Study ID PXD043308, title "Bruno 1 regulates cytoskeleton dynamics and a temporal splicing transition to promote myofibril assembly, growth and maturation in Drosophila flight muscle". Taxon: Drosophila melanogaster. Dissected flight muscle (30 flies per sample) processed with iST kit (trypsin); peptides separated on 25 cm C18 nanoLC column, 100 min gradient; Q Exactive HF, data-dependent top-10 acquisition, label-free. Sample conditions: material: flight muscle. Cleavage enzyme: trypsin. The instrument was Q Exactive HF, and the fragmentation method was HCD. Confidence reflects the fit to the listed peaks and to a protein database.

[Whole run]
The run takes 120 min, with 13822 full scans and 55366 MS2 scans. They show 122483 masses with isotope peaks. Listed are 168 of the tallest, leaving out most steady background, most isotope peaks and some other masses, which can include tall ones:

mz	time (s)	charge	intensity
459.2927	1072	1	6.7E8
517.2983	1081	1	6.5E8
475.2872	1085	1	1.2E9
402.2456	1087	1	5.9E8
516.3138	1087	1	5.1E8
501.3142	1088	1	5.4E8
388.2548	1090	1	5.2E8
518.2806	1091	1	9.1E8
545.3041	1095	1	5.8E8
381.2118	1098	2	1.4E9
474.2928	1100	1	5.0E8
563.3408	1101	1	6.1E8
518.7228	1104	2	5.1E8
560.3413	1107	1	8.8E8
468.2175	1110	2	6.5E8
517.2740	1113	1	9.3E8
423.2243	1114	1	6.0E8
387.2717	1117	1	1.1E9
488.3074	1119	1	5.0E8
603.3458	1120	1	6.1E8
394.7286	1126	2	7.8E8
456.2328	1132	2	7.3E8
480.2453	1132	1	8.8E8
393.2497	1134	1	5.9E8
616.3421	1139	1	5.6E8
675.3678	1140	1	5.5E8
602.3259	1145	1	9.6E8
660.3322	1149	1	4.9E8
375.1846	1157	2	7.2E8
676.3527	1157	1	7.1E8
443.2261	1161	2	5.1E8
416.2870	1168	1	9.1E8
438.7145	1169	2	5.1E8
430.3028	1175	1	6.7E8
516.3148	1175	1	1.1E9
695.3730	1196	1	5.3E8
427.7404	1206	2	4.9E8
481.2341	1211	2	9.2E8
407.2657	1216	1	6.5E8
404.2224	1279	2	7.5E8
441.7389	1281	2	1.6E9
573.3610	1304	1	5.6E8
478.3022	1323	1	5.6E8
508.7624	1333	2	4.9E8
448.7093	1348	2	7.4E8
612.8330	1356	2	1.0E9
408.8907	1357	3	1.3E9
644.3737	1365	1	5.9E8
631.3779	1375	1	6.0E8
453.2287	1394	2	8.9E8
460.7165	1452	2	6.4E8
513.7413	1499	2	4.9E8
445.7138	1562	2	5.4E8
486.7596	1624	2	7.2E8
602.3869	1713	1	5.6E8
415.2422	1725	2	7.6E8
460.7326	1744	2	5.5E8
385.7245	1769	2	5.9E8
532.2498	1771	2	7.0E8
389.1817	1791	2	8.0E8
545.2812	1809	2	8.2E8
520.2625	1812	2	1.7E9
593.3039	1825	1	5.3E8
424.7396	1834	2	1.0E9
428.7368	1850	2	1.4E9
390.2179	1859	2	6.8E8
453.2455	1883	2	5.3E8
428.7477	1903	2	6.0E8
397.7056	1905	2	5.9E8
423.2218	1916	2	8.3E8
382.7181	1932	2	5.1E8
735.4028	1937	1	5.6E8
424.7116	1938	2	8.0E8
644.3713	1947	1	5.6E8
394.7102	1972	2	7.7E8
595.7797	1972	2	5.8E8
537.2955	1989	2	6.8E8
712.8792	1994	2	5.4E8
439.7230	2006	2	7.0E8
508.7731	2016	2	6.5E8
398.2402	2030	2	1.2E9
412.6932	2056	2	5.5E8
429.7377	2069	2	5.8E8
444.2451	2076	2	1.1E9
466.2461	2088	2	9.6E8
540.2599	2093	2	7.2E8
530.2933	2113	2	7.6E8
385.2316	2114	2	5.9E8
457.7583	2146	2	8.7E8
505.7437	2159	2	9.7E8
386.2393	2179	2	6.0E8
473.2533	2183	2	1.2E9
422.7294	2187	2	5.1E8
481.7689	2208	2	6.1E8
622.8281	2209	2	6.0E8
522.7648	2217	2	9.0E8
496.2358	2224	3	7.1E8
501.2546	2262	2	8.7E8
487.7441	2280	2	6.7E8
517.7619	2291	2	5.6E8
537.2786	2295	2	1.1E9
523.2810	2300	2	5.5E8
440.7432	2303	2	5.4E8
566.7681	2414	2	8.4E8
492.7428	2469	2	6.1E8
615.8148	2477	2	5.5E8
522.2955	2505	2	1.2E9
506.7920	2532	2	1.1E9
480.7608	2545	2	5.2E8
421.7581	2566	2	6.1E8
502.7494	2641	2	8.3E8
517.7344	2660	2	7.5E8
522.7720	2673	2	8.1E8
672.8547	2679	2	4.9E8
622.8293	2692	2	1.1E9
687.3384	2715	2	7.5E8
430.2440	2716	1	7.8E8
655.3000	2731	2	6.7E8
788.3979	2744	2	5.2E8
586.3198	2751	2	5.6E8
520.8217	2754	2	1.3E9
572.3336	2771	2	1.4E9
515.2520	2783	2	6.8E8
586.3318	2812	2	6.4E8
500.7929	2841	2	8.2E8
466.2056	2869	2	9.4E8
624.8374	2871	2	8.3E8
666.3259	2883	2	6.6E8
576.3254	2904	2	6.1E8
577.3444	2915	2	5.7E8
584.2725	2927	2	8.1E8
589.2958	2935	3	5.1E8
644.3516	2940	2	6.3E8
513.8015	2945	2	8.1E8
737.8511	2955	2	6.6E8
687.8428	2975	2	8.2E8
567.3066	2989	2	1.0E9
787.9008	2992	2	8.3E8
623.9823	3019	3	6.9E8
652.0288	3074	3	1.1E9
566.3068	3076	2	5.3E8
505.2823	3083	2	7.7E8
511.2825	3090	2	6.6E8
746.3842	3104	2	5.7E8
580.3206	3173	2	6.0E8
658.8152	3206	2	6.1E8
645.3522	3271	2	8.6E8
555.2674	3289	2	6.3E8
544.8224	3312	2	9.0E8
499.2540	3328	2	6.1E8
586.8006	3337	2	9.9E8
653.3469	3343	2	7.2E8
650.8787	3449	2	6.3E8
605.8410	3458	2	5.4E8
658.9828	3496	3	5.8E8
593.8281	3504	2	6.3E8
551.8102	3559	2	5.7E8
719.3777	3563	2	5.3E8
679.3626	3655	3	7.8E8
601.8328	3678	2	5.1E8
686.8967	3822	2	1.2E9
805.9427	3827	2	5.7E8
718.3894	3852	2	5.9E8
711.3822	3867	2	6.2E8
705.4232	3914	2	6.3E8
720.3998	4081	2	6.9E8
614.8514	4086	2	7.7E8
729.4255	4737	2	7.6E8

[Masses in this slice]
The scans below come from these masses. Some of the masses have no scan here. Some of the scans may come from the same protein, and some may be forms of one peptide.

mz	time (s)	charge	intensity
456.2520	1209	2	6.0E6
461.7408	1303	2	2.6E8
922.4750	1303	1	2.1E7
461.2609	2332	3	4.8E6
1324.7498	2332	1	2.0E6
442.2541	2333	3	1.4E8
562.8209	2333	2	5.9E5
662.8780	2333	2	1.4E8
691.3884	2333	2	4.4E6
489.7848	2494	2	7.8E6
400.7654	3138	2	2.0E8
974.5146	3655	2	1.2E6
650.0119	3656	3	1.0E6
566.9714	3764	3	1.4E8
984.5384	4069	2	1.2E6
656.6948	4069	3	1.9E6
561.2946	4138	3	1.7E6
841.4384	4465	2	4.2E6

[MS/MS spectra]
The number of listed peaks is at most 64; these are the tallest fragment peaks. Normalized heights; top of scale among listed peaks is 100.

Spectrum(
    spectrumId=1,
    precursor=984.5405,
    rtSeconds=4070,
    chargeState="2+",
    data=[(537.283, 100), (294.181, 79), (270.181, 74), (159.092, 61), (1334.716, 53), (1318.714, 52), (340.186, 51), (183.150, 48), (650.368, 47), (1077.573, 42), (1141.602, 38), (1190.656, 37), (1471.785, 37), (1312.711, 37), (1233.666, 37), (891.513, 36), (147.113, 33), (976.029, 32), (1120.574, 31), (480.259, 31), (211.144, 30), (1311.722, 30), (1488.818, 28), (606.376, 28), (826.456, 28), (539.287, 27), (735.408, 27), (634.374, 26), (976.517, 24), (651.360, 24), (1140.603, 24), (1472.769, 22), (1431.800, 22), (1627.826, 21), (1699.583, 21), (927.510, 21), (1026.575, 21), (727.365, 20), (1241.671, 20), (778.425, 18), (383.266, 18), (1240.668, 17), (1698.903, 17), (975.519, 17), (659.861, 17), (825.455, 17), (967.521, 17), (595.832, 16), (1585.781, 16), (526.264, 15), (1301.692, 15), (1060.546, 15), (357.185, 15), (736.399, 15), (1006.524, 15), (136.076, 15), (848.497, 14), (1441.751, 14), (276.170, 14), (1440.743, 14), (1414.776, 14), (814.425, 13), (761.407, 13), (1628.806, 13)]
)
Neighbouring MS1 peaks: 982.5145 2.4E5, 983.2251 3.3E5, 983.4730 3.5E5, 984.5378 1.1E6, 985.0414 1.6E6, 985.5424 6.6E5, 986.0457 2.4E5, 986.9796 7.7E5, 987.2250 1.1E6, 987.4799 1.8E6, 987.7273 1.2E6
Ion assignments: [(147.11, "y1"), (159.09, "immonium W"), (270.18, "b2"), (276.17, "y2-H2O"), (294.18, "y2"), (383.27, "b3"), (480.26, "y3"), (537.28, "y4"), (539.29, "b9^2"), (595.83, "b10^2"), (606.38, "a5"), (634.37, "b5"), (650.37, "y5"), (659.86, "b11^2"), (735.41, "b6"), (736.40, "y12^2"), (761.41, "y6-NH3"), (778.43, "y6"), (848.50, "b7"), (891.51, "y7"), (976.03, "precursor-NH3^2"), (1006.52, "y8"), (1060.55, "b9-NH3"), (1077.57, "b9"), (1120.57, "y9"), (1190.66, "b10"), (1233.67, "y10"), (1301.69, "b11-NH3"), (1318.71, "b11"), (1334.72, "y11"), (1414.78, "b12-NH3"), (1431.80, "b12"), (1471.79, "y12"), (1488.82, "b13"), (1698.90, "y14")]
Top hit: IK[+27.9949]LNHTLNDLQIGWFK 0.55 or [+27.9949]-IKLNHTLNDLQIGWFK 0.30
Same sequence; the site is what is uncertain.
Source protein: Aconitate hydratase, mitochondrial (mAcon1, Q9VIE8)

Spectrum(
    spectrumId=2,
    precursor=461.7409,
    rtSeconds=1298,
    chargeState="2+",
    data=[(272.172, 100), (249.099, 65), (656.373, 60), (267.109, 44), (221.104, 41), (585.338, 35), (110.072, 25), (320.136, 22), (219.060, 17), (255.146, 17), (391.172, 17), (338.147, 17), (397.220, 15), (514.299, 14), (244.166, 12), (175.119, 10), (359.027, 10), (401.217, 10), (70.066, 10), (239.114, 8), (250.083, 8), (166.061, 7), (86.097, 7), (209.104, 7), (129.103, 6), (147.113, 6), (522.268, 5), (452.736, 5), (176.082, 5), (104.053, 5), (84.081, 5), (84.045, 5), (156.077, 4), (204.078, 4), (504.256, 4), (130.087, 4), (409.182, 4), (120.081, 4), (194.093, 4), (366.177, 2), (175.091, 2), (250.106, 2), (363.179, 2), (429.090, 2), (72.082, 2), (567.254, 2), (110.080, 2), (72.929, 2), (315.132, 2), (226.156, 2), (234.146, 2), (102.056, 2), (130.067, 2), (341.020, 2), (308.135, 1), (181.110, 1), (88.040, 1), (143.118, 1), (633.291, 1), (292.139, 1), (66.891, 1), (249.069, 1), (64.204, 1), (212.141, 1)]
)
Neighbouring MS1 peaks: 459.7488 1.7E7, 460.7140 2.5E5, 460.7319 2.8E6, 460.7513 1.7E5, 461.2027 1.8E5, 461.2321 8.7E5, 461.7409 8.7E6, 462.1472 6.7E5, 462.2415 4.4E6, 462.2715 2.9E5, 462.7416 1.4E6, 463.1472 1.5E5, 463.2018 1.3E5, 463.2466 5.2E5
Ion assignments: [(70.07, "immonium P"), (84.05, "immonium E-H2O"), (86.10, "immonium L/I"), (102.06, "a1"), (110.07, "immonium H"), (175.12, "y1"), (181.11, "int(HA-CO)"), (209.10, "int(HA)"), (239.11, "a2"), (249.10, "b2-H2O"), (255.15, "y2-NH3"), (267.11, "b2"), (272.17, "y2"), (320.14, "b3-H2O"), (338.15, "b3"), (391.17, "b4-H2O"), (397.22, "y7^2"), (401.22, "y3"), (409.18, "b4"), (452.74, "precursor-H2O^2"), (504.26, "b5-H2O"), (514.30, "y4"), (522.27, "b5"), (585.34, "y5"), (656.37, "y6")]
Top hit: EHAALEPR 0.99
Source protein: Aconitate hydratase, mitochondrial (mAcon1, Q9VIE8)

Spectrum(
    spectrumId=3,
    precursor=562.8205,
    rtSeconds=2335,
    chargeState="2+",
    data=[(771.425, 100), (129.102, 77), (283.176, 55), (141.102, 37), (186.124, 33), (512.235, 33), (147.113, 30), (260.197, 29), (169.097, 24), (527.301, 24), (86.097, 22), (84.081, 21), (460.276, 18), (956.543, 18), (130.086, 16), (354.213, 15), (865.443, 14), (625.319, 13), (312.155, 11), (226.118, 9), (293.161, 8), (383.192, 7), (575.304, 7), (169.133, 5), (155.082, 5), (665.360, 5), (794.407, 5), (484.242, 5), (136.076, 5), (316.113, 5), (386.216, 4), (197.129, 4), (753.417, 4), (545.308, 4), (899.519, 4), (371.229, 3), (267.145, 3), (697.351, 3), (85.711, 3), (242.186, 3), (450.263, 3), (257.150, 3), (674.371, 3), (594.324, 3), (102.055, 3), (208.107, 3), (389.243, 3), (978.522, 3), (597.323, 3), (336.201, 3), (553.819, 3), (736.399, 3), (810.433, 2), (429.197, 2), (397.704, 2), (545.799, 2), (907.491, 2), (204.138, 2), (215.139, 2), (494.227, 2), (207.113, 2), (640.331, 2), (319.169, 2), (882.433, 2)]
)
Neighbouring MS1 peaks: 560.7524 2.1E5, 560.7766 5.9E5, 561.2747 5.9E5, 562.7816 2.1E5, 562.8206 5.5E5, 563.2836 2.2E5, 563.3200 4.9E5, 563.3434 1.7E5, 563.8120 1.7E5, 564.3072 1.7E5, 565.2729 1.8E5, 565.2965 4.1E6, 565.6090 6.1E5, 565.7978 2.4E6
Ion assignments: [(84.08, "immonium K-NH3"), (86.10, "immonium L/I"), (102.06, "immonium E"), (129.10, "y1-H2O"), (130.09, "y1-NH3"), (141.10, "a2"), (147.11, "y1"), (155.08, "int(PG)"), (169.10, "b2"), (169.13, "int(PV-CO)"), (186.12, "int(GK)"), (197.13, "int(PV)"), (208.11, "b3-H2O"), (226.12, "b3"), (242.19, "y2-H2O"), (260.20, "y2"), (283.18, "int(PGK)"), (312.16, "int(PVD)"), (316.11, "int(DAE)"), (336.20, "b4-H2O"), (354.21, "b4"), (371.23, "y3-H2O"), (383.19, "int(PVDA)"), (386.22, "y7^2"), (389.24, "y3"), (429.20, "int(DAEI)"), (450.26, "y8^2"), (460.28, "y4"), (512.24, "int(PVDAE)"), (527.30, "y10^2"), (553.82, "precursor-H2O^2"), (575.30, "y5"), (594.32, "int(PGKPVD)"), (625.32, "int(PVDAEI)"), (665.36, "b7"), (674.37, "y6"), (736.40, "b8"), (753.42, "y7-H2O"), (771.43, "y7"), (865.44, "b9"), (899.52, "y8"), (956.54, "y9"), (978.52, "b10")]
Top hit: APGKPVDAEIK 0.99
Source protein: Aconitate hydratase, mitochondrial (mAcon1, Q9VIE8)

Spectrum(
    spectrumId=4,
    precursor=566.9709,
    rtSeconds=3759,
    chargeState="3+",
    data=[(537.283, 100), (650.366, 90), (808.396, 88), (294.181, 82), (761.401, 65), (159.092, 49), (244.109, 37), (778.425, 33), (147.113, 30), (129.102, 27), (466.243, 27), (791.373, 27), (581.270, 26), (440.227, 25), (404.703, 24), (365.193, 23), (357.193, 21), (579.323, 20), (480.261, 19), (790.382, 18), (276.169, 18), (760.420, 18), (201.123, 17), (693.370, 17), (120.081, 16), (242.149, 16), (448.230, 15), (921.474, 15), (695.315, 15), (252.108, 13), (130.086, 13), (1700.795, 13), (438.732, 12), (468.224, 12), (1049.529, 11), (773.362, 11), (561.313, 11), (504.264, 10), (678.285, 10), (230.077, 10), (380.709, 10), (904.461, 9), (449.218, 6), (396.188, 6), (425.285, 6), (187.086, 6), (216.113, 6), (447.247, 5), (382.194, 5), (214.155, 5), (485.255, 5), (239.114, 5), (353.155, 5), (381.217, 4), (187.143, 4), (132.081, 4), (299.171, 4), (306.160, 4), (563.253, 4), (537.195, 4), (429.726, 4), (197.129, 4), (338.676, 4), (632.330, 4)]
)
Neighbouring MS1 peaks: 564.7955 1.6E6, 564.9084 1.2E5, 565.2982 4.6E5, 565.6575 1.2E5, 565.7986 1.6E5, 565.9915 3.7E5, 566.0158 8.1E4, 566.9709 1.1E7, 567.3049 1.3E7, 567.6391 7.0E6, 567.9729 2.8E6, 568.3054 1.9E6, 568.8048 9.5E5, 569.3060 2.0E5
Ion assignments: [(120.08, "immonium F"), (129.10, "y1-H2O"), (130.09, "y1-NH3"), (147.11, "y1"), (159.09, "immonium W"), (214.16, "int(LQ-CO)"), (216.11, "int(GW-CO)"), (230.08, "int(ND)"), (239.11, "int(HT)"), (242.15, "int(LQ)"), (244.11, "int(GW)"), (252.11, "int(NH)"), (276.17, "y2-H2O"), (294.18, "y2"), (299.17, "int(QIG)"), (338.68, "b6-NH3^2"), (353.16, "int(NHT)"), (357.19, "int(IGW)"), (365.19, "b3"), (396.19, "b7-NH3^2"), (404.70, "b7^2"), (448.23, "b4-H2O"), (449.22, "b4-NH3"), (466.24, "b4"), (480.26, "y3"), (504.26, "int(IGWF)"), (537.28, "y4"), (561.31, "b5-H2O"), (579.32, "b5"), (650.37, "y5"), (693.37, "b6"), (761.40, "y6-NH3"), (778.43, "y6"), (790.38, "b7-H2O"), (791.37, "b7-NH3"), (808.40, "b7"), (904.46, "b8-NH3"), (921.47, "b8"), (1049.53, "b9")]
Top hit: LNHTLNDLQIGWFK 0.99
Source protein: Aconitate hydratase, mitochondrial (mAcon1, Q9VIE8)

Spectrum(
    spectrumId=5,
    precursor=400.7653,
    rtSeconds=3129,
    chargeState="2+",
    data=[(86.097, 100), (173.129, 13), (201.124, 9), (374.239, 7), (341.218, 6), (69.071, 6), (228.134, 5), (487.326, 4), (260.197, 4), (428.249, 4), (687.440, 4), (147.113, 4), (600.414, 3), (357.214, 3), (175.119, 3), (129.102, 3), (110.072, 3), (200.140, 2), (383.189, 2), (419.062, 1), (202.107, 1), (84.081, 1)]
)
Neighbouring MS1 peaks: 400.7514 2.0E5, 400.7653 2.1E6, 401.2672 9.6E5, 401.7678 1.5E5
Ion assignments: [(84.08, "immonium K-NH3"), (86.10, "immonium L/I"), (129.10, "y1-H2O"), (147.11, "y1"), (173.13, "a2"), (200.14, "int(LN-CO)"), (201.12, "b2"), (228.13, "int(LN)"), (260.20, "y2"), (341.22, "int(LLN)"), (357.21, "y3-NH3"), (374.24, "y3"), (428.25, "int(SLLN)"), (487.33, "y4"), (600.41, "y5"), (687.44, "y6")]
Top hit: ISLLNLK 0.55 or ISILNLK 0.40
Mass alone cannot separate the I and L versions.
Source protein: Aconitate hydratase, mitochondrial (mAcon1, Q9VIE8)

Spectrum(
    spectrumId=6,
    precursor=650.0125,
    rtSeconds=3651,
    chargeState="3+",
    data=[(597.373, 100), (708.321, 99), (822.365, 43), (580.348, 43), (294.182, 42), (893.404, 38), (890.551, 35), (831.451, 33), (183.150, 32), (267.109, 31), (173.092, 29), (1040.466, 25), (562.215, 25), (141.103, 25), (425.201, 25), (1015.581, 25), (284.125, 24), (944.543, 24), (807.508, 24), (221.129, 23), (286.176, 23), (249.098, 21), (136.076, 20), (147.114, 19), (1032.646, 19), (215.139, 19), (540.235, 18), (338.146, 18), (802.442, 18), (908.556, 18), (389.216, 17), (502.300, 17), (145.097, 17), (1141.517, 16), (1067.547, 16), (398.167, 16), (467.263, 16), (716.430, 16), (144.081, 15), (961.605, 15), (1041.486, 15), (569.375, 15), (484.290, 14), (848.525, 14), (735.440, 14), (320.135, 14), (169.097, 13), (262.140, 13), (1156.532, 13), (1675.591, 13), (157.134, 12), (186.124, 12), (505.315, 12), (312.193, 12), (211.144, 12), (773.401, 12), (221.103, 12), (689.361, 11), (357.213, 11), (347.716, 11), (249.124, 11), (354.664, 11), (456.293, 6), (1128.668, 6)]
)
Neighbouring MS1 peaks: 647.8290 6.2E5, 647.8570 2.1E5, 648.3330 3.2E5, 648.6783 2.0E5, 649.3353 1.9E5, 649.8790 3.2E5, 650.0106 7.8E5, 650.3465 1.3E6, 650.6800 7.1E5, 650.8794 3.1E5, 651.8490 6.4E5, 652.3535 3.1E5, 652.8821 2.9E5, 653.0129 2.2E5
Ion assignments: [(136.08, "immonium Y"), (141.10, "int(PA-CO)"), (147.11, "y1"), (169.10, "int(PA)"), (183.15, "int(LP-CO)"), (211.14, "int(LP)"), (215.14, "int(LT)"), (221.13, "int(TF-CO)"), (249.12, "int(TF)"), (262.14, "y2"), (284.13, "int(PAD)"), (294.18, "int(PLT-H2O)"), (312.19, "int(PLT)"), (347.72, "b6^2"), (354.66, "y6^2"), (398.17, "int(NPAD)"), (425.20, "y3"), (456.29, "a4"), (467.26, "b4-NH3"), (484.29, "b4"), (540.24, "y4"), (562.22, "int(PADYD)"), (569.38, "a5"), (580.35, "b5-NH3"), (597.37, "b5"), (708.32, "y6"), (807.51, "b7"), (822.37, "y7"), (890.55, "b8-H2O"), (893.40, "y8"), (908.56, "b8"), (1040.47, "y9"), (1141.52, "y10")]
Top hit: K[+57.0215]QGLLPLTFANPADYDK 0.75 or [+57.0215]-KQGLLPLTFANPADYDK 0.15
Same sequence; the site is what is uncertain.
Source protein: Aconitate hydratase, mitochondrial (mAcon1, Q9VIE8)

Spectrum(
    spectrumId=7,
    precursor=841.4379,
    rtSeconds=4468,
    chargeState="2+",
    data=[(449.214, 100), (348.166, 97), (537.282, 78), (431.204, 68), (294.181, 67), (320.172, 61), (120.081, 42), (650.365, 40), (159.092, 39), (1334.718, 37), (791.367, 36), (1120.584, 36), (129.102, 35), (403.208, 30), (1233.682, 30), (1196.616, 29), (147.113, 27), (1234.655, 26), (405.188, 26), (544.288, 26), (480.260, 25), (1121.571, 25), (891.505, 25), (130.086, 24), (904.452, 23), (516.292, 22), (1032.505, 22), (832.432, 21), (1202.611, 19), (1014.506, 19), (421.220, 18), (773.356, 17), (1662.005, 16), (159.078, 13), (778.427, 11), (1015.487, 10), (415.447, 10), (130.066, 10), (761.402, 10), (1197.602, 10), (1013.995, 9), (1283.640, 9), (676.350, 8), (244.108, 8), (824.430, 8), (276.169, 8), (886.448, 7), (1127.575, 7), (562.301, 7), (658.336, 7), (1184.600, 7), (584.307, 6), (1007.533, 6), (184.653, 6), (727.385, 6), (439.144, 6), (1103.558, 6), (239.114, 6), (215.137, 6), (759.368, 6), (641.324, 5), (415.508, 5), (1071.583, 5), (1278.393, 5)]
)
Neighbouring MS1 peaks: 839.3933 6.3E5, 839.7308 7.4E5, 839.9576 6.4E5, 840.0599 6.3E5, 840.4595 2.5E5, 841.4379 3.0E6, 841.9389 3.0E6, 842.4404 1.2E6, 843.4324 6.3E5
Compared with scan 4, the neutral mass is about 17.03 Da lighter. Recurring here: that scan's y1, y2, y3, y4, y5 and y6. Shifted by that mass: scan 4's b3 to 348.17, b4 to 449.21, b5 to 562.30, b6 to 676.35, b7 to 791.37.
Ion assignments: [(120.08, "immonium F"), (129.10, "y1-H2O"), (130.09, "y1-NH3"), (147.11, "y1"), (159.09, "immonium W"), (215.14, "int(TL)"), (239.11, "int(HT)"), (244.11, "int(GW)"), (276.17, "y2-H2O"), (294.18, "y2"), (320.17, "a3"), (348.17, "b3"), (421.22, "a4"), (431.20, "b4-H2O"), (449.21, "b4"), (480.26, "y3"), (537.28, "y4"), (544.29, "b5-H2O"), (562.30, "b5"), (650.37, "y5"), (658.34, "b6-H2O"), (676.35, "b6"), (727.39, "y12-H2O^2"), (759.37, "b13-H2O^2"), (761.40, "y6-NH3"), (773.36, "b7-H2O"), (778.43, "y6"), (791.37, "b7"), (832.43, "precursor-H2O^2"), (886.45, "b8-H2O"), (891.51, "y7"), (904.45, "b8"), (1014.51, "b9-H2O"), (1015.49, "b9-NH3"), (1032.51, "b9"), (1103.56, "y9-NH3"), (1120.58, "y9"), (1127.58, "b10-H2O"), (1184.60, "b11-H2O"), (1202.61, "b11"), (1233.68, "y10"), (1334.72, "y11")]
Top hit: LN[-17.0265]HTLNDLQIGWFK 0.70
Source protein: Aconitate hydratase, mitochondrial (mAcon1, Q9VIE8), if the peptide is right

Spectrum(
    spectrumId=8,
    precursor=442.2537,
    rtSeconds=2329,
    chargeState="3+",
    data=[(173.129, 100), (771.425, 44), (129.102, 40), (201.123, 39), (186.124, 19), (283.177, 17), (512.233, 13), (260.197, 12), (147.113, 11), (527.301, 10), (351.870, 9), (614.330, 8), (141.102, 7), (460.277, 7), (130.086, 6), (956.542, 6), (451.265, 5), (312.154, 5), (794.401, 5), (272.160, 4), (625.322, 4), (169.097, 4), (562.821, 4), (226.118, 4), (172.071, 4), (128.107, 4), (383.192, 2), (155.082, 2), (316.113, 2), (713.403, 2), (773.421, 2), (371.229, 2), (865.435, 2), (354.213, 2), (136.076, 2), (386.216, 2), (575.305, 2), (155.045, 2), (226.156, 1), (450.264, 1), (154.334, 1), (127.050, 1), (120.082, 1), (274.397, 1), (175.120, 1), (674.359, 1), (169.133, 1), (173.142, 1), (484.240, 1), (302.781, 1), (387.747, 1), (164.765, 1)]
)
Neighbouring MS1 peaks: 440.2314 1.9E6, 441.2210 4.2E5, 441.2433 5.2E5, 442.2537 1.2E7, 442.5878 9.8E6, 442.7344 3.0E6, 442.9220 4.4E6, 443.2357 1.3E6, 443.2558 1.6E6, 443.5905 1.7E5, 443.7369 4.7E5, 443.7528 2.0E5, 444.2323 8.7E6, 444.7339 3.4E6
Compared with scan 3, this peptide measures about 200.11 Da heavier. The two peak together, so the shorter may have broken off the longer in the ion source. Shared peaks include that scan's y2, y4, y5, y7, y7^2, y8^2, y9 and y10^2.
Ion assignments: [(129.10, "y1-H2O"), (130.09, "y1-NH3"), (141.10, "int(AP-CO)"), (147.11, "y1"), (155.08, "int(PG)"), (169.10, "int(AP)"), (173.13, "a2"), (186.12, "int(GK)"), (201.12, "b2"), (226.12, "int(APG)"), (226.16, "int(KP)"), (260.20, "y2"), (272.16, "b3"), (283.18, "int(PGK)"), (312.15, "int(PVD)"), (316.11, "int(DAE)"), (351.87, "y10^3"), (354.21, "int(APGK)"), (371.23, "y3-H2O"), (383.19, "int(PVDA)"), (386.22, "y7^2"), (450.26, "y8^2"), (460.28, "y4"), (512.23, "int(PVDAE)"), (527.30, "y10^2"), (562.82, "y11^2"), (575.31, "y5"), (625.32, "int(PVDAEI)"), (771.43, "y7"), (956.54, "y9")]
Top hit: SLAPGKPVDAEIK 0.99
Source protein: Aconitate hydratase, mitochondrial (mAcon1, Q9VIE8)

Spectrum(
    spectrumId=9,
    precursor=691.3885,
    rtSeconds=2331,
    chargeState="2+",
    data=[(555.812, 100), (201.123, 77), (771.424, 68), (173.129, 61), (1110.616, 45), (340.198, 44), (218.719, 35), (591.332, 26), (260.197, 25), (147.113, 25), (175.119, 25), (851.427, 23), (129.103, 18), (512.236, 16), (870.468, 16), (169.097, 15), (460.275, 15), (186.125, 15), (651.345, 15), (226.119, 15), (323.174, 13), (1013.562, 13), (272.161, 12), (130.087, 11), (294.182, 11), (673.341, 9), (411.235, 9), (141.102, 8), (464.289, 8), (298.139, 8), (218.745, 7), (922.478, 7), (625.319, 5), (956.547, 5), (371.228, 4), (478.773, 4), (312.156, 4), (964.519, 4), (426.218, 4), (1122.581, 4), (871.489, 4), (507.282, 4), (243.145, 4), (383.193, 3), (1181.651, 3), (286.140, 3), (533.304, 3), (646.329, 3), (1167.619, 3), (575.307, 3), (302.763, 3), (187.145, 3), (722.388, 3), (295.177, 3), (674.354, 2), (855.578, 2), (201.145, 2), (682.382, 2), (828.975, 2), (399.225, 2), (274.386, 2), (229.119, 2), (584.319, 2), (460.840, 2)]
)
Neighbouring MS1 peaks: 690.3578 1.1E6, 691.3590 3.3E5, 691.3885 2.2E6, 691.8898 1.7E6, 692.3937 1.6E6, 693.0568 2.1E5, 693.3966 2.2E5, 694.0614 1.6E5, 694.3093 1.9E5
Relative to scan 8, this peptide measures about 57.02 Da heavier. The peaks in common include that scan's b2, b3, y1, y2, y4, y5 and y7. Moved by the same mass, divided by the ion's charge: that scan's y8^2 to 478.77, y9 to 1013.56, y10^2 to 555.81, y11^2 to 591.33.
Ion assignments: [(129.10, "y1-H2O"), (130.09, "y1-NH3"), (141.10, "int(AP-CO)"), (147.11, "y1"), (169.10, "int(AP)"), (173.13, "a2"), (201.12, "b2"), (226.12, "int(APG)"), (243.15, "int(GK[+57.0215])"), (260.20, "y2"), (272.16, "b3"), (286.14, "int(VDA)"), (312.16, "int(PVD)"), (340.20, "int(PGK[+57.0215])"), (371.23, "y3-H2O"), (383.19, "int(PVDA)"), (411.24, "int(APGK[+57.0215])"), (460.28, "y4"), (478.77, "y8^2"), (507.28, "y9^2"), (512.24, "int(PVDAE)"), (555.81, "y10^2"), (575.31, "y5"), (591.33, "y11^2"), (625.32, "int(PVDAEI)"), (651.35, "int(PGK[+57.0215]PVD)"), (682.38, "precursor-H2O^2"), (771.42, "y7"), (956.55, "y8"), (1013.56, "y9"), (1110.62, "y10"), (1122.58, "b11"), (1181.65, "y11")]
Top hit: SLAPGK[+57.0215]PVDAEIK 0.90
Source protein: Aconitate hydratase, mitochondrial (mAcon1, Q9VIE8)

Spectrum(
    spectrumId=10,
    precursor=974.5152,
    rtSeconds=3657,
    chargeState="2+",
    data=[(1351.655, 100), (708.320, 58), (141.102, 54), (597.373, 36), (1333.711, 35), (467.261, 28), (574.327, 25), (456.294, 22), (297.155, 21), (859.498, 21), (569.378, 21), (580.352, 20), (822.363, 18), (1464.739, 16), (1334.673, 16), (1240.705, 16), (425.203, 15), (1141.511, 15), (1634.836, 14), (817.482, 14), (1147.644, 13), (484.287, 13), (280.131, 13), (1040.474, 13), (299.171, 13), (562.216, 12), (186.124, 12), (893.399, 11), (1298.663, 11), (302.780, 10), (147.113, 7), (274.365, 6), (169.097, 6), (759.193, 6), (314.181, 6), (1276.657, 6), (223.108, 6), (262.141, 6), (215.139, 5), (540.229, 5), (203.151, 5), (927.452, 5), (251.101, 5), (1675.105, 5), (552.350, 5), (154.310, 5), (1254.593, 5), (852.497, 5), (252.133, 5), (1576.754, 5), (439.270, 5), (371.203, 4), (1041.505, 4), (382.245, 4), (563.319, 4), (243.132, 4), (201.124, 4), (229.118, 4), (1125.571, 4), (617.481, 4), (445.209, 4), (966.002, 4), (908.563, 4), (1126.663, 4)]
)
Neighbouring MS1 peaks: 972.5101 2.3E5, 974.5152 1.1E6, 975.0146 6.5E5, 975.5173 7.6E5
Ion assignments: [(141.10, "int(PA-CO)"), (147.11, "y1"), (169.10, "int(PA)"), (215.14, "int(LT)"), (262.14, "y2"), (297.16, "b2-NH3"), (299.17, "int(QGL)"), (314.18, "b2"), (371.20, "b3"), (425.20, "y3"), (456.29, "a4"), (467.26, "b4-NH3"), (484.29, "b4"), (540.23, "y4"), (562.22, "int(PADYD)"), (569.38, "a5"), (580.35, "b5-NH3"), (597.37, "b5"), (708.32, "y6"), (822.36, "y7"), (893.40, "y8"), (908.56, "b8"), (966.00, "precursor-NH3^2"), (1040.47, "y9"), (1126.66, "b10"), (1141.51, "y10"), (1240.71, "b11"), (1254.59, "y11"), (1351.66, "y12"), (1464.74, "y13"), (1634.84, "y15")]
Top hit: K[+57.0215]QGLLPLTFANPADYDK 0.55 or [+57.0215]-KQGLLPLTFANPADYDK 0.35
Same sequence; the site is what is uncertain.
Source protein: Aconitate hydratase, mitochondrial (mAcon1, Q9VIE8)

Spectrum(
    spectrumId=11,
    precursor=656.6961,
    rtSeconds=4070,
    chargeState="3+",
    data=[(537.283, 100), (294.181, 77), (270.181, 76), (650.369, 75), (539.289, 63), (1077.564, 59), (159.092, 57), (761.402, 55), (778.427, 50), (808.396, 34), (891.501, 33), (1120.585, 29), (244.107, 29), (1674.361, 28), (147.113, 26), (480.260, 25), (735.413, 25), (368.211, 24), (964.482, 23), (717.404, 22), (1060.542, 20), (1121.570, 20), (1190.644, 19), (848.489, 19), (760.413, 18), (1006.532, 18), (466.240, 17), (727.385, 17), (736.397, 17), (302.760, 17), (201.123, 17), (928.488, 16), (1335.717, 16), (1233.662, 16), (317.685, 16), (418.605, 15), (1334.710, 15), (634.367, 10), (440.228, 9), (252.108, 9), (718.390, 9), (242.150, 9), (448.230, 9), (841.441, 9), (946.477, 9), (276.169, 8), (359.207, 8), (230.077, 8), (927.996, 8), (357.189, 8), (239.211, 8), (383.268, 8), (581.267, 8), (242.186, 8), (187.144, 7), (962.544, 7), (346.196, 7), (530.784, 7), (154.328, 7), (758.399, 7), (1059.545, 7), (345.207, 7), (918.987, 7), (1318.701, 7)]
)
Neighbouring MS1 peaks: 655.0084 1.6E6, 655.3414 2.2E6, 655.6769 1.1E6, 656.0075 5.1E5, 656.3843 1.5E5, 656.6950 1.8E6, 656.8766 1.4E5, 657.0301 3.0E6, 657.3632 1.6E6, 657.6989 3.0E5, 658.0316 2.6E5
Relative to scan 4, this peptide measures about 269.18 Da heavier. The peaks in common include scan 4's y1, y2, y3, y4, y5 and y6. Moved by the same mass: that scan's b3 to 634.37 (b5 here), b4 to 735.41 (b6 here), b5 to 848.49 (b7 here), b6 to 962.54 (b8 here), b7 to 1077.56 (b9 here).
Ion assignments: [(147.11, "y1"), (159.09, "immonium W"), (230.08, "int(ND)"), (242.15, "int(LQ)"), (242.19, "a2"), (244.11, "int(GW)"), (252.11, "int(NH)"), (270.18, "b2"), (276.17, "y2-H2O"), (294.18, "y2"), (317.69, "b5^2"), (357.19, "int(IGW)"), (359.21, "b6-H2O^2"), (368.21, "b6^2"), (383.27, "b3"), (466.24, "int(LNHT)"), (480.26, "y3"), (530.78, "b9-NH3^2"), (537.28, "y4"), (539.29, "b9^2"), (634.37, "b5"), (650.37, "y5"), (717.40, "b6-H2O"), (718.39, "b6-NH3"), (727.39, "y12-H2O^2"), (735.41, "b6"), (736.40, "y12^2"), (761.40, "y6-NH3"), (778.43, "y6"), (841.44, "y14-NH3^2"), (848.49, "b7"), (891.50, "y7"), (918.99, "y15-H2O^2"), (928.00, "y15^2"), (962.54, "b8"), (1006.53, "y8"), (1059.55, "b9-H2O"), (1060.54, "b9-NH3"), (1077.56, "b9"), (1120.59, "y9"), (1190.64, "b10"), (1233.66, "y10"), (1318.70, "b11"), (1334.71, "y11"), (1335.72, "y11 13C")]
Top hit: IK[+27.9949]LNHTLNDLQIGWFK 0.90
Source protein: Aconitate hydratase, mitochondrial (mAcon1, Q9VIE8)

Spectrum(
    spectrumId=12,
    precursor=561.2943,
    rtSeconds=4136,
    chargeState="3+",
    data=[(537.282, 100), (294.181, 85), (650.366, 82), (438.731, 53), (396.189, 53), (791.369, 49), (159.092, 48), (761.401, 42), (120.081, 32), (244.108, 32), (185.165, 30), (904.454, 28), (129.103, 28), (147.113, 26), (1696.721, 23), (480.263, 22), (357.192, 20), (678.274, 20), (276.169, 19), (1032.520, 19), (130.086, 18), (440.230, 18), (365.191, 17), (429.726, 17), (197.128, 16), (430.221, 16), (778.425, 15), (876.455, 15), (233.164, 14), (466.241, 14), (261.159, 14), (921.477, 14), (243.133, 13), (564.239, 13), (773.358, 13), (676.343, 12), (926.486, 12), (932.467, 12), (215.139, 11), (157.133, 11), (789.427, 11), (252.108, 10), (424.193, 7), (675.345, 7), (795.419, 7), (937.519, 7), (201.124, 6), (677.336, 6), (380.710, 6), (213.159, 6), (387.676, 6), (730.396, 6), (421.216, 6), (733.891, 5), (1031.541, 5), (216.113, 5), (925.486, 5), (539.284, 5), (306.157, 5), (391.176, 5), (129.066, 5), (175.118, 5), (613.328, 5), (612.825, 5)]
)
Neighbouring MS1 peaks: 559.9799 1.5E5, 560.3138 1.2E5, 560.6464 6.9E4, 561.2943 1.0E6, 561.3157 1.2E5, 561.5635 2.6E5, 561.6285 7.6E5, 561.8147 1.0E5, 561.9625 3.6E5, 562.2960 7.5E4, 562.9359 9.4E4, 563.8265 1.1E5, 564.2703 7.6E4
Relative to scan 4, the neutral mass is about 17.03 Da lighter. Recurring here: that scan's b3, b4, y1, y2, y3, y4, y5 and y6. Moved by the same mass, divided by the ion's charge: scan 4's b6 to 676.34, b7 to 791.37, b7^2 to 396.19, b8 to 904.45, b9 to 1032.52.
Ion assignments: [(120.08, "immonium F"), (129.10, "y1-H2O"), (130.09, "y1-NH3"), (147.11, "y1"), (159.09, "immonium W"), (197.13, "int(TL-H2O)"), (215.14, "int(TL)"), (216.11, "int(GW-CO)"), (244.11, "int(GW)"), (252.11, "int(NH)"), (276.17, "y2-H2O"), (294.18, "y2"), (357.19, "int(IGW)"), (365.19, "b3"), (387.68, "b7-NH3^2"), (391.18, "int(GWF)"), (396.19, "b7^2"), (466.24, "b4"), (480.26, "y3"), (537.28, "y4"), (650.37, "y5"), (676.34, "b6"), (761.40, "y6-NH3"), (773.36, "b7-H2O"), (778.43, "y6"), (791.37, "b7"), (876.46, "a8"), (904.45, "b8"), (1032.52, "b9")]
Top hit: LNHTLN[-17.0265]DLQIGWFK 0.75
Source protein: Aconitate hydratase, mitochondrial (mAcon1, Q9VIE8), if the peptide is right

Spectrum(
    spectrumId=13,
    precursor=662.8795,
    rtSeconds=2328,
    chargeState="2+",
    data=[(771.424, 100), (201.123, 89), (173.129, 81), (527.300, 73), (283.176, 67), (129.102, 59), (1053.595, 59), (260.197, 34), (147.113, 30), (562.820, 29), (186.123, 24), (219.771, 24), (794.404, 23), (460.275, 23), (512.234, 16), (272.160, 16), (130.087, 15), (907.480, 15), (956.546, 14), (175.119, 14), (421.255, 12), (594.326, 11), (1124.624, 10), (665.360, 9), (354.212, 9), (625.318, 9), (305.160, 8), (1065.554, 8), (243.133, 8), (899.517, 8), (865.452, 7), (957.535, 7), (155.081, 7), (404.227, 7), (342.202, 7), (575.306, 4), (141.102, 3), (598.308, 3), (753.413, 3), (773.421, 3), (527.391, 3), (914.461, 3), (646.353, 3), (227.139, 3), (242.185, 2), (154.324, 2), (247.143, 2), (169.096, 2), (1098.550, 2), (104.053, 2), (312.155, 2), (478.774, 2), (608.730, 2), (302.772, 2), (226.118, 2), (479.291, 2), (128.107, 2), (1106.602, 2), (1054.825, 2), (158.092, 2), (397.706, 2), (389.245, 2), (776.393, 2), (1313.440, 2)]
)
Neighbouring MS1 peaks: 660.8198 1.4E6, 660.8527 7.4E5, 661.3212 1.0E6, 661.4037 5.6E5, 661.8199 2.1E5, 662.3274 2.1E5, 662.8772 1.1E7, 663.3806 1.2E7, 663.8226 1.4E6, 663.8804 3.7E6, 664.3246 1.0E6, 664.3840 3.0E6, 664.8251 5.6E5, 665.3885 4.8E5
The same neutral mass as scan 8, in a different charge state and at about the same time. Recurring here: scan 8's y1, y2, y4, y5, y7, y9, y10^2 and y11^2.
Ion assignments: [(129.10, "y1-H2O"), (130.09, "y1-NH3"), (141.10, "int(AP-CO)"), (147.11, "y1"), (155.08, "int(PG)"), (169.10, "int(AP)"), (173.13, "a2"), (186.12, "int(GK)"), (201.12, "b2"), (226.12, "int(APG)"), (242.19, "y2-H2O"), (243.13, "int(EI)"), (260.20, "y2"), (272.16, "b3"), (283.18, "int(PGK)"), (312.16, "int(PVD)"), (354.21, "int(APGK)"), (460.28, "y4"), (478.77, "y9^2"), (512.23, "int(PVDAE)"), (527.30, "y10^2"), (562.82, "y11^2"), (575.31, "y5"), (594.33, "int(PGKPVD)"), (625.32, "int(PVDAEI)"), (753.41, "y7-H2O"), (771.42, "y7"), (899.52, "y8"), (956.55, "y9"), (1053.60, "y10"), (1065.55, "b11"), (1124.62, "y11")]
Top hit: SLAPGKPVDAEIK 0.99
Source protein: Aconitate hydratase, mitochondrial (mAcon1, Q9VIE8)

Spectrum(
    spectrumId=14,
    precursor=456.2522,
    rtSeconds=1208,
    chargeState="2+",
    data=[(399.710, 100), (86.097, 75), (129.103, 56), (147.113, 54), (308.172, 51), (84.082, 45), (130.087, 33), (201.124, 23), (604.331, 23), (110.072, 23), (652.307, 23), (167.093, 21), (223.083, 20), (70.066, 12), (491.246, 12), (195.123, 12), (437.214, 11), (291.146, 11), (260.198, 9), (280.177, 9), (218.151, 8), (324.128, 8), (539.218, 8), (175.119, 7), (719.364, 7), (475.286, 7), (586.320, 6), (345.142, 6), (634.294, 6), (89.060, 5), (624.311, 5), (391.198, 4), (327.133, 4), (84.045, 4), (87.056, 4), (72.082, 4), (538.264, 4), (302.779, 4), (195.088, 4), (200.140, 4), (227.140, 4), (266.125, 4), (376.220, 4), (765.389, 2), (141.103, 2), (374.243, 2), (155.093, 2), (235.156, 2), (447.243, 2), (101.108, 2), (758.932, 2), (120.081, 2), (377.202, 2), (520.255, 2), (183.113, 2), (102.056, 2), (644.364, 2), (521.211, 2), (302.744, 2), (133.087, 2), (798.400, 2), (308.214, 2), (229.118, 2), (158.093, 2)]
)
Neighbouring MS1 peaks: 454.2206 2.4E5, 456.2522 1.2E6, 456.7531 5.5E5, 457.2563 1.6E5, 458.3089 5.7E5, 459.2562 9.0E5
Ion assignments: [(84.05, "immonium E-H2O"), (84.08, "immonium K-NH3"), (86.10, "immonium L/I"), (87.06, "immonium N"), (101.11, "immonium K"), (102.06, "immonium E"), (110.07, "immonium H"), (129.10, "y1-H2O"), (130.09, "y1-NH3"), (147.11, "y1"), (260.20, "y2"), (280.18, "a2"), (308.17, "b2"), (327.13, "int(ETN-H2O)"), (345.14, "int(ETN)"), (374.24, "y3"), (391.20, "y6-NH3^2"), (399.71, "y6^2"), (437.21, "b3"), (447.24, "precursor-H2O^2"), (475.29, "y4"), (520.26, "b4-H2O"), (538.26, "b4"), (539.22, "int(H[+57.0215]ETN)"), (586.32, "y5-H2O"), (604.33, "y5"), (624.31, "a5"), (634.29, "b5-H2O"), (652.31, "b5"), (765.39, "b6")]
Top hit: IH[+57.0215]ETNLK 0.90
Source protein: Aconitate hydratase, mitochondrial (mAcon1, Q9VIE8)

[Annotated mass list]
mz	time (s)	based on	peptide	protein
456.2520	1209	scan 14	IH[+57.0215]ETNLK	mAcon1
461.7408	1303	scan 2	EHAALEPR	mAcon1
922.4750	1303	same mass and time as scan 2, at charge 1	EHAALEPR	mAcon1
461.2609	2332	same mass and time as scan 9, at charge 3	SLAPGK[+57.0215]PVDAEIK	mAcon1
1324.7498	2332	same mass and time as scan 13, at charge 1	SLAPGKPVDAEIK	mAcon1
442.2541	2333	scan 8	SLAPGKPVDAEIK	mAcon1
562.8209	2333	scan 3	APGKPVDAEIK	mAcon1
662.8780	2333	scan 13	SLAPGKPVDAEIK	mAcon1
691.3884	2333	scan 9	SLAPGK[+57.0215]PVDAEIK	mAcon1
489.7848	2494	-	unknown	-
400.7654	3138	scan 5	ISLLNLK (I or L uncertain)	mAcon1
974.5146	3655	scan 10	K[+57.0215]QGLLPLTFANPADYDK (site uncertain)	mAcon1
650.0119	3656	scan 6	K[+57.0215]QGLLPLTFANPADYDK (site uncertain)	mAcon1
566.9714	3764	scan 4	LNHTLNDLQIGWFK	mAcon1
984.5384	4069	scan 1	IK[+27.9949]LNHTLNDLQIGWFK (site uncertain)	mAcon1
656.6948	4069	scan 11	IK[+27.9949]LNHTLNDLQIGWFK	mAcon1
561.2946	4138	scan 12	LNHTLN[-17.0265]DLQIGWFK (uncertain)	mAcon1, if the peptide is right
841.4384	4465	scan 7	LN[-17.0265]HTLNDLQIGWFK (uncertain)	mAcon1, if the peptide is right

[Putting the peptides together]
- Scans 1, 2, 3, 4, 5, 6, 8, 9, 10, 11, 13 and 14: 8 peptides of Aconitate hydratase, mitochondrial (mAcon1, Q9VIE8). These scans cover residues 680-687, 702-725, 732-751 and 759-774 of its 787 residues. Scans 7 and 12 may belong here too.